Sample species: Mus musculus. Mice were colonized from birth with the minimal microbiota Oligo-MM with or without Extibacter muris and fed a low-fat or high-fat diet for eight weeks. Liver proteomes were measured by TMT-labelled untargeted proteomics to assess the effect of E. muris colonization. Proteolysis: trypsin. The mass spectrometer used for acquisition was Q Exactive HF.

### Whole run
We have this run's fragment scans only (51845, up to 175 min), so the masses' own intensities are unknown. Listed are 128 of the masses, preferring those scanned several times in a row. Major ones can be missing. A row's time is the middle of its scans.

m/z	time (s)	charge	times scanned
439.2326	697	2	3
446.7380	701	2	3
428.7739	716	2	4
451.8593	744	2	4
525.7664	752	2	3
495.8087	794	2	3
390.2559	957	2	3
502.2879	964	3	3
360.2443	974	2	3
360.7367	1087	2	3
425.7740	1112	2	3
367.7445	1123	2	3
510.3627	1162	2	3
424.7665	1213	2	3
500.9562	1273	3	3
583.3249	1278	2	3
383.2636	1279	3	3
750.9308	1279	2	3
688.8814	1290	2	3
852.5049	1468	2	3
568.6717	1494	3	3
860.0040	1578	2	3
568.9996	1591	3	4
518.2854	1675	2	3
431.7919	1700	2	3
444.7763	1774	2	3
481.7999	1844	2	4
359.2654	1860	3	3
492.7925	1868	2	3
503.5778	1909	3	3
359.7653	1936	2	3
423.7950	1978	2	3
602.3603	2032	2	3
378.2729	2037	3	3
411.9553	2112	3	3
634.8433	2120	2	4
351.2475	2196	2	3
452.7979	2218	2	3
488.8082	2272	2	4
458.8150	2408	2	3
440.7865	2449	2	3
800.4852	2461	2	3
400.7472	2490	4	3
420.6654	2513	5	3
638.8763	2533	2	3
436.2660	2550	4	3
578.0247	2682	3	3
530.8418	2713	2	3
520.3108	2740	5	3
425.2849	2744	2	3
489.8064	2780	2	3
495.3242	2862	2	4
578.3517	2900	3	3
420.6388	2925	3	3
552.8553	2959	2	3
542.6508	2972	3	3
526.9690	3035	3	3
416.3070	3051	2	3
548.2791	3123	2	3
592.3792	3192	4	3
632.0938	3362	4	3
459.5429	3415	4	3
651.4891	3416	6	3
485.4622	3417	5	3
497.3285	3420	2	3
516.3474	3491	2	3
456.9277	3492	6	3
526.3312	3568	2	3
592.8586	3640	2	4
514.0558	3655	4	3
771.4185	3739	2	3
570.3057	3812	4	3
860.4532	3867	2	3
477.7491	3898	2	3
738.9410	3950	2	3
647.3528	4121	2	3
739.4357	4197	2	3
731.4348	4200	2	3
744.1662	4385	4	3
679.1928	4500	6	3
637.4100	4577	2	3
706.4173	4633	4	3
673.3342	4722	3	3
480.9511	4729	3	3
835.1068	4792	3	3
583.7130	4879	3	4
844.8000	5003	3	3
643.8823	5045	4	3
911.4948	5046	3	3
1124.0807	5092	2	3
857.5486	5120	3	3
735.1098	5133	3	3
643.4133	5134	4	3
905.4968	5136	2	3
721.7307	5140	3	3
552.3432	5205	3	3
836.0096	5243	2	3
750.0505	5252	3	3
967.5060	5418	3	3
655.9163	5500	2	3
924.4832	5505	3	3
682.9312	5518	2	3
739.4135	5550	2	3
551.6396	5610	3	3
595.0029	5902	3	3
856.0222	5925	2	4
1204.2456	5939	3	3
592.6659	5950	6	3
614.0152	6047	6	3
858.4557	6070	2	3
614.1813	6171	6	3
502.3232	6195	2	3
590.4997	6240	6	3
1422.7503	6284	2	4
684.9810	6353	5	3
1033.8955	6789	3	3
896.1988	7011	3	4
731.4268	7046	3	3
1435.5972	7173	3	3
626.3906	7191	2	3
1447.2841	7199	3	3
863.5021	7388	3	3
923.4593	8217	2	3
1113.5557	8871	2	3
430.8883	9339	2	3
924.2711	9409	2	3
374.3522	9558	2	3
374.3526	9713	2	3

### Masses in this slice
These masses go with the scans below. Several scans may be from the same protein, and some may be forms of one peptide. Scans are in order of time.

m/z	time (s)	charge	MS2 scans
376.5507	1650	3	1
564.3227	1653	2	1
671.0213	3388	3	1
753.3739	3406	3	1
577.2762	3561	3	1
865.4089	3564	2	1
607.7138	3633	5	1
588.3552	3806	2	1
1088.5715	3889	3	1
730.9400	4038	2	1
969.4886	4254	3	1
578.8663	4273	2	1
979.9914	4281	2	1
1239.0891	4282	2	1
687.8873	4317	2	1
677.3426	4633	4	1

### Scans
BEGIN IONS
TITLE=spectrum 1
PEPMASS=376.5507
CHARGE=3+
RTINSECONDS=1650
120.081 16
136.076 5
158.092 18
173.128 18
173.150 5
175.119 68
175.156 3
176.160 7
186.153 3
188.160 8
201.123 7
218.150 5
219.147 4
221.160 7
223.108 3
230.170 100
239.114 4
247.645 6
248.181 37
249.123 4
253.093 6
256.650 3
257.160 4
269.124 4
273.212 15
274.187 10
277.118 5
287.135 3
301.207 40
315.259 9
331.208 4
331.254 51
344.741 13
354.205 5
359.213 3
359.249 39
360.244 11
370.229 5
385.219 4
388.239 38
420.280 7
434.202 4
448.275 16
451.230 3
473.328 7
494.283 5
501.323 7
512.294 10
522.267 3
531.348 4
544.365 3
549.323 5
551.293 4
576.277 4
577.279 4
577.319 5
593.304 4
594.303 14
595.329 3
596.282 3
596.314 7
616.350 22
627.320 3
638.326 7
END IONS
Hits: {"[TMT6plex]-ASLDHTVR": 0.98}
Protein: Peroxisomal bifunctional enzyme (Ehhadh, Q9DBM2)
Peak labels:
- y1, 175.119
- y2, 274.187
- y4, 512.294
- y4^2+, 256.650
- y5, 627.320
- b1, 301.207
- b2, 388.239
- b3, 501.323
- b4, 616.350
- y1-NH3, 158.092
- y2-NH3, 257.160
- y4-H2O, 494.283
- y4-H2O^2+, 247.645
- b2-H2O, 370.229
- a1, 273.212
- a2, 360.244
- a3, 473.328
- intact tag, 230.170

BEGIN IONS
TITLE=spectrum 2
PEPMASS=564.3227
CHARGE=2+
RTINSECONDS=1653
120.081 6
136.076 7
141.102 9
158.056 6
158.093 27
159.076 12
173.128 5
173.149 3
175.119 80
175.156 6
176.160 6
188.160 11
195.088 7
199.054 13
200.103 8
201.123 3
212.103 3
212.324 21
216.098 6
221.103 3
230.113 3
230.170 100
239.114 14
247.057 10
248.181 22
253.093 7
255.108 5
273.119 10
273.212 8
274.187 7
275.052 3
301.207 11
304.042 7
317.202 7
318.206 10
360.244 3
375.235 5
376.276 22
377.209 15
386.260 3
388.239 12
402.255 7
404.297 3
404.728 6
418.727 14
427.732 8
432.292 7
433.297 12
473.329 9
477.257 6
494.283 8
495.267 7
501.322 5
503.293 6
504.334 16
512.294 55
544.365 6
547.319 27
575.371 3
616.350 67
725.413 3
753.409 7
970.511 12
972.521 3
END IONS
Same neutral mass as scan 1, in a different charge state and at about the same time. Shared peaks include that scan's b1, b2, b3, b4, y1, y2 and y4.
Hits: {"[TMT6plex]-ASLDHTVR": 0.99}
Protein: Peroxisomal bifunctional enzyme (Ehhadh, Q9DBM2)
Peak labels:
- y1, 175.119
- y2, 274.187
- y3, 375.235
- y4, 512.294
- b1, 301.207
- b2, 388.239
- b3, 501.322
- b4, 616.350
- b5, 753.409
- b5^2+, 377.209
- b6^2+, 427.732
- y1-NH3, 158.093
- y4-H2O, 494.283
- y4-NH3, 495.267
- b6-H2O^2+, 418.727
- a1, 273.212
- a2, 360.244
- a3, 473.329
- a5, 725.413
- int(SL-CO), 173.128
- int(SL), 201.123
- int(HT-H2O), 221.103
- int(HT), 239.114
- int(DH), 253.093
- intact tag, 230.170

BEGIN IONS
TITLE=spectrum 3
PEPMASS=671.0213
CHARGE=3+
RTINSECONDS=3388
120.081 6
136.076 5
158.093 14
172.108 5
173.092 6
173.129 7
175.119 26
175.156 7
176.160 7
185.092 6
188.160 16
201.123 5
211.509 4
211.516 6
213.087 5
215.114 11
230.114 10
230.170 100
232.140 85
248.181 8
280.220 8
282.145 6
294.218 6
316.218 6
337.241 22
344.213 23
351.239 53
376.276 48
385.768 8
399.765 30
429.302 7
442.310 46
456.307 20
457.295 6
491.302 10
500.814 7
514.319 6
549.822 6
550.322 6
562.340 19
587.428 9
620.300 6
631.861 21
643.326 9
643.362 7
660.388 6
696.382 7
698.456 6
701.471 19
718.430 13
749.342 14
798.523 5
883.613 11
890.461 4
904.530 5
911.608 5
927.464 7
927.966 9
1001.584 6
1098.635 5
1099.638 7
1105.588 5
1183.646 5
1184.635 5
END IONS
Hits: {"[TMT6plex]-NLGEK[TMT6plex]FDETTADGR": 0.99}
Protein: Fatty acid-binding protein 5 (Fabp5, Q05816)
Peak labels:
- y1, 175.119
- y2, 232.140
- y6, 620.300
- y7, 749.342
- b1, 344.213
- b2, 457.295
- b3, 514.319
- b4, 643.362
- b5^2+, 500.814
- b7^2+, 631.861
- b8^2+, 696.382
- b12^2+, 890.461
- y1-NH3, 158.093
- y2-NH3, 215.114
- a1, 316.218
- a2, 429.302
- imm. F, 120.081
- intact tag, 230.170

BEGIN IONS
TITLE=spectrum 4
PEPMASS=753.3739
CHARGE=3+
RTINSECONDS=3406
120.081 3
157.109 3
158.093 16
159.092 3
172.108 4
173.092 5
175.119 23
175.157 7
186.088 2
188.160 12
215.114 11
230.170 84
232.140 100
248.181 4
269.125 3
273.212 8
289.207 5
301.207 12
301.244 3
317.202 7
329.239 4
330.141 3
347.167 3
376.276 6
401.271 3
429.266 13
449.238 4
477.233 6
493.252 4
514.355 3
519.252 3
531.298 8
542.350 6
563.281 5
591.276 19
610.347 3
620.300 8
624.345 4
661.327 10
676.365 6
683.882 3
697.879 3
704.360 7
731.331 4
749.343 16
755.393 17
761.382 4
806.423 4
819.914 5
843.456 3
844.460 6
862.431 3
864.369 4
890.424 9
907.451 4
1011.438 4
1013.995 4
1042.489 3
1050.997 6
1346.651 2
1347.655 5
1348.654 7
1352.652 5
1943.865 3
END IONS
Against scan 3, this peptide measures about 247.06 Da heavier. Shared peaks include scan 3's y1, y2, y6 and y7. Moved by the same mass, divided by the ion's charge: that scan's b1 to 591.276 (b3 here), b2 to 704.360 (b4 here), b3 to 761.382 (b5 here), b4 to 890.424 (b6 here), b5^2+ to 624.345 (b7^2+ here).
Hits: {"[TMT6plex]-SC[Carbamidomethyl]NLGEK[TMT6plex]FDETTADGR": 0.99}
Protein: Fatty acid-binding protein 5 (Fabp5, Q05816)
Peak labels:
- y1, 175.119
- y2, 232.140
- y3, 347.167
- y5, 519.252
- y6, 620.300
- y7, 749.343
- y8, 864.369
- y9, 1011.438
- b1, 317.202
- b2, 477.233
- b3, 591.276
- b4, 704.360
- b5, 761.382
- b6, 890.424
- b7^2+, 624.345
- b8^2+, 697.879
- b9^2+, 755.393
- b10^2+, 819.914
- b14^2+, 1013.995
- y1-H2O, 157.109
- y1-NH3, 158.093
- y2-NH3, 215.114
- y3-NH3, 330.141
- y7-H2O, 731.331
- a1, 289.207
- a2, 449.238
- a3, 563.281
- a4, 676.365
- a6, 862.431
- int(TA), 173.092
- imm. F, 120.081
- intact tag, 230.170

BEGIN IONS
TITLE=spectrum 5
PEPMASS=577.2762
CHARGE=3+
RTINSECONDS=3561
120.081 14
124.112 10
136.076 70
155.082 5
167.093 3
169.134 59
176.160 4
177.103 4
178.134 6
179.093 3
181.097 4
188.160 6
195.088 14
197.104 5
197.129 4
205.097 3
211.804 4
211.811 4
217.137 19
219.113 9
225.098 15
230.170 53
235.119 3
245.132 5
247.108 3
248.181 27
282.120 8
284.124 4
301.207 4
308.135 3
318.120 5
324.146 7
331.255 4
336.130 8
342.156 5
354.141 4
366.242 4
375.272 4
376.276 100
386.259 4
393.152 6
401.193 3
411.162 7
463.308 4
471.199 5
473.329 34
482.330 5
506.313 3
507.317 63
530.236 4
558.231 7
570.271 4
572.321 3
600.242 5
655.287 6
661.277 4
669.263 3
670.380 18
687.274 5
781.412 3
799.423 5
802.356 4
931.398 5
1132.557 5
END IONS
Hits: {"LMESHGFEEYMK[TMT6plex]": 0.99}
Protein: Fatty acid-binding protein 5 (Fabp5, Q05816)
Peak labels:
- y1, 376.276
- y2, 507.317
- y3, 670.380
- y4, 799.423
- y7, 1132.557
- b2, 245.132
- b6, 655.287
- b7, 802.356
- b8, 931.398
- y4-H2O, 781.412
- a2, 217.137
- int(HG-CO), 167.093
- int(GF-CO), 177.103
- int(HG), 195.088
- int(SH-CO), 197.104
- int(GF), 205.097
- int(SH), 225.098
- int(SHG), 282.120
- int(ESH-H2O), 336.130
- int(HGF), 342.156
- int(ESH), 354.141
- int(ESHG), 411.162
- int(HGFE), 471.199
- imm. F, 120.081
- imm. Y, 136.076
- intact tag, 230.170

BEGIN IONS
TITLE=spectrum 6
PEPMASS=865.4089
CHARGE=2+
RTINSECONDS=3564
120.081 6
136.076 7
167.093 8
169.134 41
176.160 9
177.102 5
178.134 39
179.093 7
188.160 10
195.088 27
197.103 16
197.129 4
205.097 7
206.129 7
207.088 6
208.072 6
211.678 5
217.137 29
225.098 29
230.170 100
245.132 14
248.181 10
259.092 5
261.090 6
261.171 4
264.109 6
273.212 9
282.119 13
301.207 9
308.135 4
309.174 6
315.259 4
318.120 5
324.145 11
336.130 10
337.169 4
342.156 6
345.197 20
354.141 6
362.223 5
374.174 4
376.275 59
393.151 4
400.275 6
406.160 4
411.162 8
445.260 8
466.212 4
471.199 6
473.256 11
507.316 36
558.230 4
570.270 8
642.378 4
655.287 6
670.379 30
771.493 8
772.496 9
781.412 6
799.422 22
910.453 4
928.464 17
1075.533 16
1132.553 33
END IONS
The same neutral mass as scan 5, at another charge and at about the same time. Recurring here: that scan's b2, b6, y1, y2, y3, y4 and y7.
Hits: {"LMESHGFEEYMK[TMT6plex]": 0.99}
Protein: Fatty acid-binding protein 5 (Fabp5, Q05816)
Peak labels:
- y1, 376.275
- y2, 507.316
- y3, 670.379
- y4, 799.422
- y5, 928.464
- y6, 1075.533
- y7, 1132.553
- b2, 245.132
- b3, 374.174
- b6, 655.287
- y4-H2O, 781.412
- y5-H2O, 910.453
- a2, 217.137
- int(SHG-H2O), 264.109
- int(SHG), 282.119
- int(ESH-H2O), 336.130
- int(HGF), 342.156
- int(ESH), 354.141
- int(FEE), 406.160
- int(ESHG), 411.162
- int(HGFE), 471.199
- imm. F, 120.081
- imm. Y, 136.076
- intact tag, 230.170

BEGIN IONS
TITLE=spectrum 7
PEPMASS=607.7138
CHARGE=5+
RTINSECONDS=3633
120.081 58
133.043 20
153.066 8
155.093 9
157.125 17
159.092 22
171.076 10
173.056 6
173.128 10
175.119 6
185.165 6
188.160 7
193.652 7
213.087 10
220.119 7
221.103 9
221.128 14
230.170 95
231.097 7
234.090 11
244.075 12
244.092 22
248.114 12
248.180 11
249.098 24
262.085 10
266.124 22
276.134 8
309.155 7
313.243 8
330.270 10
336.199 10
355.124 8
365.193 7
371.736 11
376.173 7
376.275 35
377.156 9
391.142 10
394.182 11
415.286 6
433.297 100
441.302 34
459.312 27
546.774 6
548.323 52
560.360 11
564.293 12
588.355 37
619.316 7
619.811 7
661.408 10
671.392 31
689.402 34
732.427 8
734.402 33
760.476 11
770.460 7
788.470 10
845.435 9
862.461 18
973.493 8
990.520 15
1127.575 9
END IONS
Hits: {"K[TMT6plex]TETVC[Carbamidomethyl]TFQDGALVQHQQWDGK[TMT6plex]": 0.80, "[TMT6plex]-KTETVC[Carbamidomethyl]TFQDGALVQHQQWDGK[TMT6plex]": 0.15}
Same sequence; the site is what is uncertain.
Protein: Fatty acid-binding protein 5 (Fabp5, Q05816)
Peak labels, taking the likeliest candidate:
- y1, 376.275
- y2, 433.297
- y3, 548.323
- y4, 734.402
- y5, 862.461
- y6, 990.520
- y7, 1127.575
- y7^2+, 564.293
- b2, 459.312
- b3, 588.355
- b4, 689.402
- b5, 788.470
- y2-H2O, 415.286
- y5-NH3, 845.435
- y6-NH3, 973.493
- y8-H2O^2+, 619.316
- y8-NH3^2+, 619.811
- b2-H2O, 441.302
- b4-H2O, 671.392
- b4-H2O^2+, 336.199
- b5-H2O, 770.460
- a1, 330.270
- a3, 560.360
- a4, 661.408
- a5, 760.476
- int(DG), 173.056
- int(TE-H2O), 213.087
- int(TE), 231.097
- int(C[Carbamidomethyl]T-CO), 234.090
- int(C[Carbamidomethyl]T-H2O), 244.075
- int(QD), 244.092
- int(C[Carbamidomethyl]T), 262.085
- int(QH), 266.124
- int(FQ), 276.134
- int(VQH), 365.193
- int(QHQ), 394.182
- imm. F, 120.081
- imm. C(cam), 133.043
- imm. W, 159.092
- intact tag, 230.170

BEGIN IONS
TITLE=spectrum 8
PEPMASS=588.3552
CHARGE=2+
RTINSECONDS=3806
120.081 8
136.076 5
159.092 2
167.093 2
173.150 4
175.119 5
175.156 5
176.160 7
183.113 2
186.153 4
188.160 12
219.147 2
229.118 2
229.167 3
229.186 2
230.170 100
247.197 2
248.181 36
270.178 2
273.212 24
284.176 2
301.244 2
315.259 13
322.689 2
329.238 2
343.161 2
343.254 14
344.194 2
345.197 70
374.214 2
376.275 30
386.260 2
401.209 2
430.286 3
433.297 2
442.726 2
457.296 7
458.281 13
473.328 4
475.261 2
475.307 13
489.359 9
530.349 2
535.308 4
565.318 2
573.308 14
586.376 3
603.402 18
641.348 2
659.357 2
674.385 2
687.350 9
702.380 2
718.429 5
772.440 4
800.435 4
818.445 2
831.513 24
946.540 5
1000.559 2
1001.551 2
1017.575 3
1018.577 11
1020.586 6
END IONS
Hits: {"[TMT6plex]-N[Deamidated]LDGGLK[TMT6plex]": 0.70}
Peak labels:
- y1, 376.275
- y2, 489.359
- y4, 603.402
- y5, 718.429
- y6, 831.513
- b1, 345.197
- b2, 458.281
- b3, 573.308
- b5, 687.350
- b6, 800.435
- y4-NH3, 586.376
- a2, 430.286
- a5, 659.357
- a6, 772.440
- int(LDGG), 343.161
- intact tag, 230.170

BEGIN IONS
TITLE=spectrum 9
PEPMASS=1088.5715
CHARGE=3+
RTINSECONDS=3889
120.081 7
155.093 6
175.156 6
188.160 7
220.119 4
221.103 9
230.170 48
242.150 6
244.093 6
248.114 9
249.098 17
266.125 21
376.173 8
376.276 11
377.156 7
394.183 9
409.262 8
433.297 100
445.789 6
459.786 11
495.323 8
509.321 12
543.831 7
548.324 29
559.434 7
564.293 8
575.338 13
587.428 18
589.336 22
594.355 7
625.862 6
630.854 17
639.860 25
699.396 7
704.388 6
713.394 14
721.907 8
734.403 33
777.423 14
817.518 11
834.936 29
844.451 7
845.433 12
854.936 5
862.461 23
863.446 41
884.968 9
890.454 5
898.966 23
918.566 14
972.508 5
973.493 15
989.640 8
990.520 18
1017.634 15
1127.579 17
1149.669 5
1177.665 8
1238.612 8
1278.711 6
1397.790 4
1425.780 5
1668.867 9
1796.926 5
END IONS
Hits: {"[TMT6plex]-K[TMT6plex]TETVC[Carbamidomethyl]TFQDGALVQHQQWDGK[TMT6plex]": 0.99}
Protein: Fatty acid-binding protein 5 (Fabp5, Q05816)
Peak labels:
- y1, 376.276
- y2, 433.297
- y3, 548.324
- y4, 734.403
- y5, 862.461
- y6, 990.520
- y7, 1127.579
- y7^2+, 564.293
- b1, 587.428
- b3, 817.518
- b3^2+, 409.262
- b4, 918.566
- b4^2+, 459.786
- b5, 1017.634
- b5^2+, 509.321
- b6, 1177.665
- b6^2+, 589.336
- b7, 1278.711
- b7^2+, 639.860
- b8, 1425.780
- b8^2+, 713.394
- b9^2+, 777.423
- b10, 1668.867
- b10^2+, 834.936
- b11^2+, 863.446
- b12, 1796.926
- b12^2+, 898.966
- y5-H2O, 844.451
- y5-NH3, 845.433
- y6-H2O, 972.508
- y6-NH3, 973.493
- y8-NH3, 1238.612
- b7-H2O^2+, 630.854
- b8-H2O^2+, 704.388
- b11-NH3^2+, 854.936
- b12-NH3^2+, 890.454
- a1, 559.434
- a5, 989.640
- a6, 1149.669
- a8, 1397.790
- int(GAL), 242.150
- int(QD), 244.093
- int(QH), 266.125
- int(QHQ), 394.183
- imm. F, 120.081
- intact tag, 230.170

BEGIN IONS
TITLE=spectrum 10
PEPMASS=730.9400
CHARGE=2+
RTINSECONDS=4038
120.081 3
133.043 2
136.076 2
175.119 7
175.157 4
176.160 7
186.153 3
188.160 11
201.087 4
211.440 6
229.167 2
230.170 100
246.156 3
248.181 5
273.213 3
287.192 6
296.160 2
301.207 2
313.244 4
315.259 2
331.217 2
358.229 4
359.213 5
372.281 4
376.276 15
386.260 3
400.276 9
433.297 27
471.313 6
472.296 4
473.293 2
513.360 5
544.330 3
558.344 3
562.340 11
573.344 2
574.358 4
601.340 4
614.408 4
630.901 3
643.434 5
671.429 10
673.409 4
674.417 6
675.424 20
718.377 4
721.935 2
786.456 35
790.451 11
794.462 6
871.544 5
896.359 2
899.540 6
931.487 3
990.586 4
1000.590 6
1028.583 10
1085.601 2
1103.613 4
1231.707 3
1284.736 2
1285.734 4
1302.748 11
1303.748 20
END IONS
Hits: {"[Acetyl]-ASLK[TMT6plex]DLEGK[TMT6plex]": 0.99}
Protein: Fatty acid-binding protein 5 (Fabp5, Q05816)
Peak labels:
- y1, 376.276
- y2, 433.297
- y3, 562.340
- y4, 675.424
- y5, 790.451
- y6^2+, 574.358
- y7^2+, 630.901
- y8^2+, 674.417
- b2, 201.087
- b4, 671.429
- b5, 786.456
- b6, 899.540
- b7, 1028.583
- b8, 1085.601
- y3-H2O, 544.330
- b3-H2O, 296.160
- a4, 643.434
- a6, 871.544
- a7, 1000.590
- precursor-H2O^2+, 721.935
- int(SLK[TMT6plex]D), 673.409
- intact tag, 230.170

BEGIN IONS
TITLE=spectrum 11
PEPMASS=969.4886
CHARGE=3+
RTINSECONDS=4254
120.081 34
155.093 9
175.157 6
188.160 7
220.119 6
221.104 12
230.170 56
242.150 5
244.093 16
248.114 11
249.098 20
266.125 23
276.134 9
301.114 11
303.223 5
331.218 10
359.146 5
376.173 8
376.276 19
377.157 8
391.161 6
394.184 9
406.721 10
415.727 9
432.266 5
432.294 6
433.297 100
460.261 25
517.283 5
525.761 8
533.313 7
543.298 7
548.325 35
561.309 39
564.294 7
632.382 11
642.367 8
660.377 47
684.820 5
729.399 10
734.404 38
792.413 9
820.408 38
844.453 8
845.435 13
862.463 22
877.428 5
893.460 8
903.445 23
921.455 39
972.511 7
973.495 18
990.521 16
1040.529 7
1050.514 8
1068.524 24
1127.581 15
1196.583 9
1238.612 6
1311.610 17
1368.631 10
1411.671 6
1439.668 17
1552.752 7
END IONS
Compared with scan 9, the neutral mass is about 357.25 Da lighter. Recurring here: that scan's y1, y2, y3, y4, y5, y6, y7 and y7^2+. Moved by the same mass: that scan's b3 to 460.261 (b2 here), b4 to 561.309 (b3 here), b5 to 660.377 (b4 here), b6 to 820.408 (b5 here), b7 to 921.455 (b6 here).
Hits: {"[TMT6plex]-TETVC[Carbamidomethyl]TFQDGALVQHQQWDGK[TMT6plex]": 0.99}
Protein: Fatty acid-binding protein 5 (Fabp5, Q05816)
Peak labels:
- y1, 376.276
- y2, 433.297
- y3, 548.325
- y4, 734.404
- y5, 862.463
- y6, 990.521
- y7, 1127.581
- y7^2+, 564.294
- b1, 331.218
- b2, 460.261
- b3, 561.309
- b4, 660.377
- b5, 820.408
- b6, 921.455
- b7, 1068.524
- b8, 1196.583
- b9, 1311.610
- b10, 1368.631
- b11, 1439.668
- b12, 1552.752
- y5-H2O, 844.453
- y5-NH3, 845.435
- y6-H2O, 972.511
- y6-NH3, 973.495
- y8-NH3, 1238.612
- b3-H2O, 543.298
- b4-H2O, 642.367
- b6-H2O, 903.445
- b7-H2O, 1050.514
- a1, 303.223
- a2, 432.266
- a3, 533.313
- a4, 632.382
- a5, 792.413
- a6, 893.460
- a7, 1040.529
- a11, 1411.671
- int(GAL), 242.150
- int(QD), 244.093
- int(QH), 266.125
- int(FQ), 276.134
- int(QDG), 301.114
- int(FQD), 391.161
- int(QHQ), 394.184
- imm. F, 120.081
- intact tag, 230.170

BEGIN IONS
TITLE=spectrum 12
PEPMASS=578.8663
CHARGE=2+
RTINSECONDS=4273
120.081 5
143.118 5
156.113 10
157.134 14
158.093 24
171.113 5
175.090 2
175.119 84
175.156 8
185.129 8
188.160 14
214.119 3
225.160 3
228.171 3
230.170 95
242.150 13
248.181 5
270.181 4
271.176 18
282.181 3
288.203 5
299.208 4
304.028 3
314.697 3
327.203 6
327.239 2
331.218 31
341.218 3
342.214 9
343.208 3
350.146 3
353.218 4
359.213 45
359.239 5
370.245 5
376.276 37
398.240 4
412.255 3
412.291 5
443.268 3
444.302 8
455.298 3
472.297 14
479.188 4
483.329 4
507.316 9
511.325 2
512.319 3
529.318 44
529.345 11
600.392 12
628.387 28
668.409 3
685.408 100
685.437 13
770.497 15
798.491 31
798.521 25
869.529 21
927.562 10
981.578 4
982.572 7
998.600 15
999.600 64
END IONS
Hits: {"[TMT6plex]-ELGVGLALR": 0.99}
Protein: Fatty acid-binding protein 5 (Fabp5, Q05816)
Peak labels:
- y1, 175.119
- y2, 288.203
- y3, 359.239
- y5, 529.345
- y7, 685.437
- y8, 798.521
- b1, 359.213
- b2, 472.297
- b3, 529.318
- b4, 628.387
- b5, 685.408
- b6, 798.491
- b7, 869.529
- y1-NH3, 158.093
- y2-NH3, 271.176
- y3-NH3, 342.214
- y4-NH3, 455.298
- y5-NH3, 512.319
- y7-NH3, 668.409
- a1, 331.218
- a2, 444.302
- a4, 600.392
- a6, 770.497
- int(LG-CO), 143.118
- int(LA-CO), 157.134
- int(LG), 171.113
- int(LA), 185.129
- int(GVG), 214.119
- int(GLA), 242.150
- int(LGV), 270.181
- int(LGVG), 327.203
- int(VGLA), 341.218
- intact tag, 230.170

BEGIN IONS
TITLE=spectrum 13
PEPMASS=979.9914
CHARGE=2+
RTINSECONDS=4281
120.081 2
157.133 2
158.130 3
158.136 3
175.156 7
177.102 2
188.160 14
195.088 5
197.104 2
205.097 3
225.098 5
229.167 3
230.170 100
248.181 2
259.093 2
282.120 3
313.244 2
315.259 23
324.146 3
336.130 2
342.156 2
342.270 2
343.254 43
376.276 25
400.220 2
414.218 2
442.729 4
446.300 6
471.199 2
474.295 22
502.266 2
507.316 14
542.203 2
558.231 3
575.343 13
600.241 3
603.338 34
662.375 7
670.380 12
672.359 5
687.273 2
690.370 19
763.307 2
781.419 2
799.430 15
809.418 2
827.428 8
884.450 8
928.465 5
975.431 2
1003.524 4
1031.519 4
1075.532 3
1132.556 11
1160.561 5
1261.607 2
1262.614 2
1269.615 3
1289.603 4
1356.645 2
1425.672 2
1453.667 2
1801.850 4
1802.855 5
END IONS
Against scan 5, this peptide measures about 229.16 Da heavier. Recurring here: that scan's y1, y2, y3 and y7. Moved by the same mass: that scan's b2 to 474.295, b6 to 884.450, b7 to 1031.519, b8 to 1160.561.
Hits: {"[TMT6plex]-LMESHGFEEYMK[TMT6plex]": 0.99}
Protein: Fatty acid-binding protein 5 (Fabp5, Q05816)
Peak labels:
- y1, 376.276
- y2, 507.316
- y3, 670.380
- y5, 928.465
- y6, 1075.532
- y7, 1132.556
- y8, 1269.615
- y9, 1356.645
- b1, 343.254
- b2, 474.295
- b3, 603.338
- b4, 690.370
- b5, 827.428
- b6, 884.450
- b6^2+, 442.729
- b7, 1031.519
- b8, 1160.561
- b9, 1289.603
- y4-H2O, 781.419
- b4-H2O, 672.359
- b5-H2O, 809.418
- a1, 315.259
- a2, 446.300
- a3, 575.343
- a4, 662.375
- a5, 799.430
- a7, 1003.524
- a9, 1261.607
- int(GF-CO), 177.102
- int(HG), 195.088
- int(SH-CO), 197.104
- int(GF), 205.097
- int(SH), 225.098
- int(EE), 259.093
- int(SHG), 282.120
- int(HGF), 342.156
- int(HGFE), 471.199
- imm. F, 120.081
- intact tag, 230.170
- a9 13C, 1262.614

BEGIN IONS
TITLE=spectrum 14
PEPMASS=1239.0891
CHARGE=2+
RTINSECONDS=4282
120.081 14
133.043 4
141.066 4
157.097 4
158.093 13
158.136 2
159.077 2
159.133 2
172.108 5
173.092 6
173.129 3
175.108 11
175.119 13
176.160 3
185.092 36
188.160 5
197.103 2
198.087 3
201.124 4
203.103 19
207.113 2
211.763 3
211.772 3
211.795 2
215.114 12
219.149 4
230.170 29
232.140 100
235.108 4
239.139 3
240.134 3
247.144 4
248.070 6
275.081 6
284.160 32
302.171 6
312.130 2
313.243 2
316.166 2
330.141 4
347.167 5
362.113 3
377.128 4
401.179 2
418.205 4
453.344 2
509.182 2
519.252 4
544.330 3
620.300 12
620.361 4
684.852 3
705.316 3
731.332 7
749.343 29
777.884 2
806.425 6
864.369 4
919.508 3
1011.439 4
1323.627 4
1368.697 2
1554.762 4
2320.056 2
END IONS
Compared with scan 4, this peptide measures about 219.06 Da heavier. The peaks in common include that scan's y1, y2, y3, y5, y6, y7, y8 and y9.
Hits: {"TTVFSC[Carbamidomethyl]NLGEK[TMT6plex]FDETTADGR": 0.99}
Protein: Fatty acid-binding protein 5 (Fabp5, Q05816)
Peak labels:
- y1, 175.119
- y2, 232.140
- y3, 347.167
- y4, 418.205
- y5, 519.252
- y6, 620.300
- y7, 749.343
- y8, 864.369
- y9, 1011.439
- y10, 1368.697
- y10^2+, 684.852
- y12, 1554.762
- y12^2+, 777.884
- b2, 203.103
- b3, 302.171
- y1-NH3, 158.093
- y2-NH3, 215.114
- y3-NH3, 330.141
- y4-NH3, 401.179
- y7-H2O, 731.332
- b2-H2O, 185.092
- b3-H2O, 284.160
- a2, 175.108
- int(TA), 173.092
- int(TV-CO), 173.129
- int(TV), 201.124
- int(FS-CO), 207.113
- int(VF-CO), 219.149
- int(FS), 235.108
- int(VF), 247.144
- int(SC[Carbamidomethyl]), 248.070
- int(C[Carbamidomethyl]N), 275.081
- int(SC[Carbamidomethyl]N), 362.113
- int(FSC[Carbamidomethyl]N), 509.182
- int(GEK[TMT6plex]), 544.330
- int(K[TMT6plex]FD), 620.361
- imm. F, 120.081
- imm. C(cam), 133.043
- intact tag, 230.170

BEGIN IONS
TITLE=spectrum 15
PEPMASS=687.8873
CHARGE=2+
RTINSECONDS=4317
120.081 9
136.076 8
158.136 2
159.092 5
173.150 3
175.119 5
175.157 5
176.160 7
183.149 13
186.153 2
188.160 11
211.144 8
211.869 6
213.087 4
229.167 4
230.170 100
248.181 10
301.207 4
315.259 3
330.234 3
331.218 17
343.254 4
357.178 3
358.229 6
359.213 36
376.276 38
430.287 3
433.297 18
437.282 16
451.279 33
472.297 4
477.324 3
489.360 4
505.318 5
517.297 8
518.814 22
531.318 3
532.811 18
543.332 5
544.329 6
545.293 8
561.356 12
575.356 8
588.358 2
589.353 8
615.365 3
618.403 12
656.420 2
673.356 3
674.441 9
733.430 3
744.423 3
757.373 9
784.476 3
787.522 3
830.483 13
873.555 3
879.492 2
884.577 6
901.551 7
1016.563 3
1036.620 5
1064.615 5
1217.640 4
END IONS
Hits: {"[TMT6plex]-EWPDLEK[TMT6plex]": 0.99}
Protein: 2-amino-3-carboxymuconate-6-semialdehyde decarboxylase (Acmsd, Q8R519)
Peak labels:
- y1, 376.276
- y2, 505.318
- y3, 618.403
- y4, 733.430
- y5, 830.483
- y6, 1016.563
- b1, 359.213
- b2, 545.293
- b4, 757.373
- a1, 331.218
- a2, 517.297
- imm. W, 159.092
- intact tag, 230.170
Apparently also in the isolation window: [TMT6plex]-QK[TMT6plex]GEYLPLLQGK[TMT6plex], charge 3, m/z 687.76; its peaks: y2 433.297, y3 561.356, y4 674.441, y5 787.522, y6 884.577, b4 901.551, b5 1064.615

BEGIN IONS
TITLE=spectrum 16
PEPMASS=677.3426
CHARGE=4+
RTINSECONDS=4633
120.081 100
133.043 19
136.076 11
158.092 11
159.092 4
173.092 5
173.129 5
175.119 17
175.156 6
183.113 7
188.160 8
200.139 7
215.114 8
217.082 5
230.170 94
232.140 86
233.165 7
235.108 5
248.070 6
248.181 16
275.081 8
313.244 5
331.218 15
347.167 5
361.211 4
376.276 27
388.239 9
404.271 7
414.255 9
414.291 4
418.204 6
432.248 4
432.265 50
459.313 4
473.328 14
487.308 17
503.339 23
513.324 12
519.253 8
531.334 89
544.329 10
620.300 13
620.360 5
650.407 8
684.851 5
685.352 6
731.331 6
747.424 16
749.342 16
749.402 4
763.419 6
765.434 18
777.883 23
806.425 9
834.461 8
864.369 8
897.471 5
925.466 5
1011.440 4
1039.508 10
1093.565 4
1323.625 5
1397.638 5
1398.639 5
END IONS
Compared with scan 14, the neutral mass is about 229.18 Da heavier. The peaks in common include that scan's y4, y5, y6, y7, y8, y9, y10^2+ and y12^2+.
Hits: {"[TMT6plex]-TTVFSC[Carbamidomethyl]NLGEK[TMT6plex]FDETTADGR": 0.99}
Protein: Fatty acid-binding protein 5 (Fabp5, Q05816)
Peak labels:
- y1, 175.119
- y2, 232.140
- y3, 347.167
- y4, 418.204
- y5, 519.253
- y6, 620.300
- y7, 749.342
- y8, 864.369
- y9, 1011.440
- y10^2+, 684.851
- y12^2+, 777.883
- b1, 331.218
- b2, 432.265
- b3, 531.334
- b5, 765.434
- b6, 925.466
- b7, 1039.508
- y1-NH3, 158.092
- y2-NH3, 215.114
- y7-H2O, 731.331
- b2-H2O, 414.255
- b3-H2O, 513.324
- b5-H2O, 747.424
- a2, 404.271
- a3, 503.339
- a6, 897.471
- int(TA), 173.092
- int(FS), 235.108
- int(SC[Carbamidomethyl]), 248.070
- int(C[Carbamidomethyl]N), 275.081
- int(EK[TMT6plex]-CO), 459.313
- int(EK[TMT6plex]), 487.308
- int(GEK[TMT6plex]), 544.329
- int(K[TMT6plex]FD), 620.360
- int(EK[TMT6plex]FD), 749.402
- imm. F, 120.081
- imm. C(cam), 133.043
- intact tag, 230.170
- y10^2+ 13C, 685.352

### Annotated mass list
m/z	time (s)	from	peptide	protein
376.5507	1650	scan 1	[TMT6plex]-ASLDHTVR	Ehhadh
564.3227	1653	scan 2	[TMT6plex]-ASLDHTVR	Ehhadh
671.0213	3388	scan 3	[TMT6plex]-NLGEK[TMT6plex]FDETTADGR	Fabp5
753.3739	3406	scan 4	[TMT6plex]-SC[Carbamidomethyl]NLGEK[TMT6plex]FDETTADGR	Fabp5
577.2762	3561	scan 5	LMESHGFEEYMK[TMT6plex]	Fabp5
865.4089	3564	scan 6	LMESHGFEEYMK[TMT6plex]	Fabp5
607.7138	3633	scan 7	K[TMT6plex]TETVC[Carbamidomethyl]TFQDGALVQHQQWDGK[TMT6plex] (site uncertain)	Fabp5
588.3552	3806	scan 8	[TMT6plex]-N[Deamidated]LDGGLK[TMT6plex] (uncertain)	-
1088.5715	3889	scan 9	[TMT6plex]-K[TMT6plex]TETVC[Carbamidomethyl]TFQDGALVQHQQWDGK[TMT6plex]	Fabp5
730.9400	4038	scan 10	[Acetyl]-ASLK[TMT6plex]DLEGK[TMT6plex]	Fabp5
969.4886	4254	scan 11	[TMT6plex]-TETVC[Carbamidomethyl]TFQDGALVQHQQWDGK[TMT6plex]	Fabp5
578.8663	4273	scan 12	[TMT6plex]-ELGVGLALR	Fabp5
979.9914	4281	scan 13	[TMT6plex]-LMESHGFEEYMK[TMT6plex]	Fabp5
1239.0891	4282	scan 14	TTVFSC[Carbamidomethyl]NLGEK[TMT6plex]FDETTADGR	Fabp5
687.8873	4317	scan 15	[TMT6plex]-EWPDLEK[TMT6plex]	Acmsd
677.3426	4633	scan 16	[TMT6plex]-TTVFSC[Carbamidomethyl]NLGEK[TMT6plex]FDETTADGR	Fabp5

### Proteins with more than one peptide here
- Scans 3, 4, 5, 6, 7, 9, 10, 11, 12, 13, 14 and 16: 8 peptides of Fatty acid-binding protein 5 (Fabp5, Q05816). These scans cover residues 2-10, 13-33 and 62-103 of its 135 residues.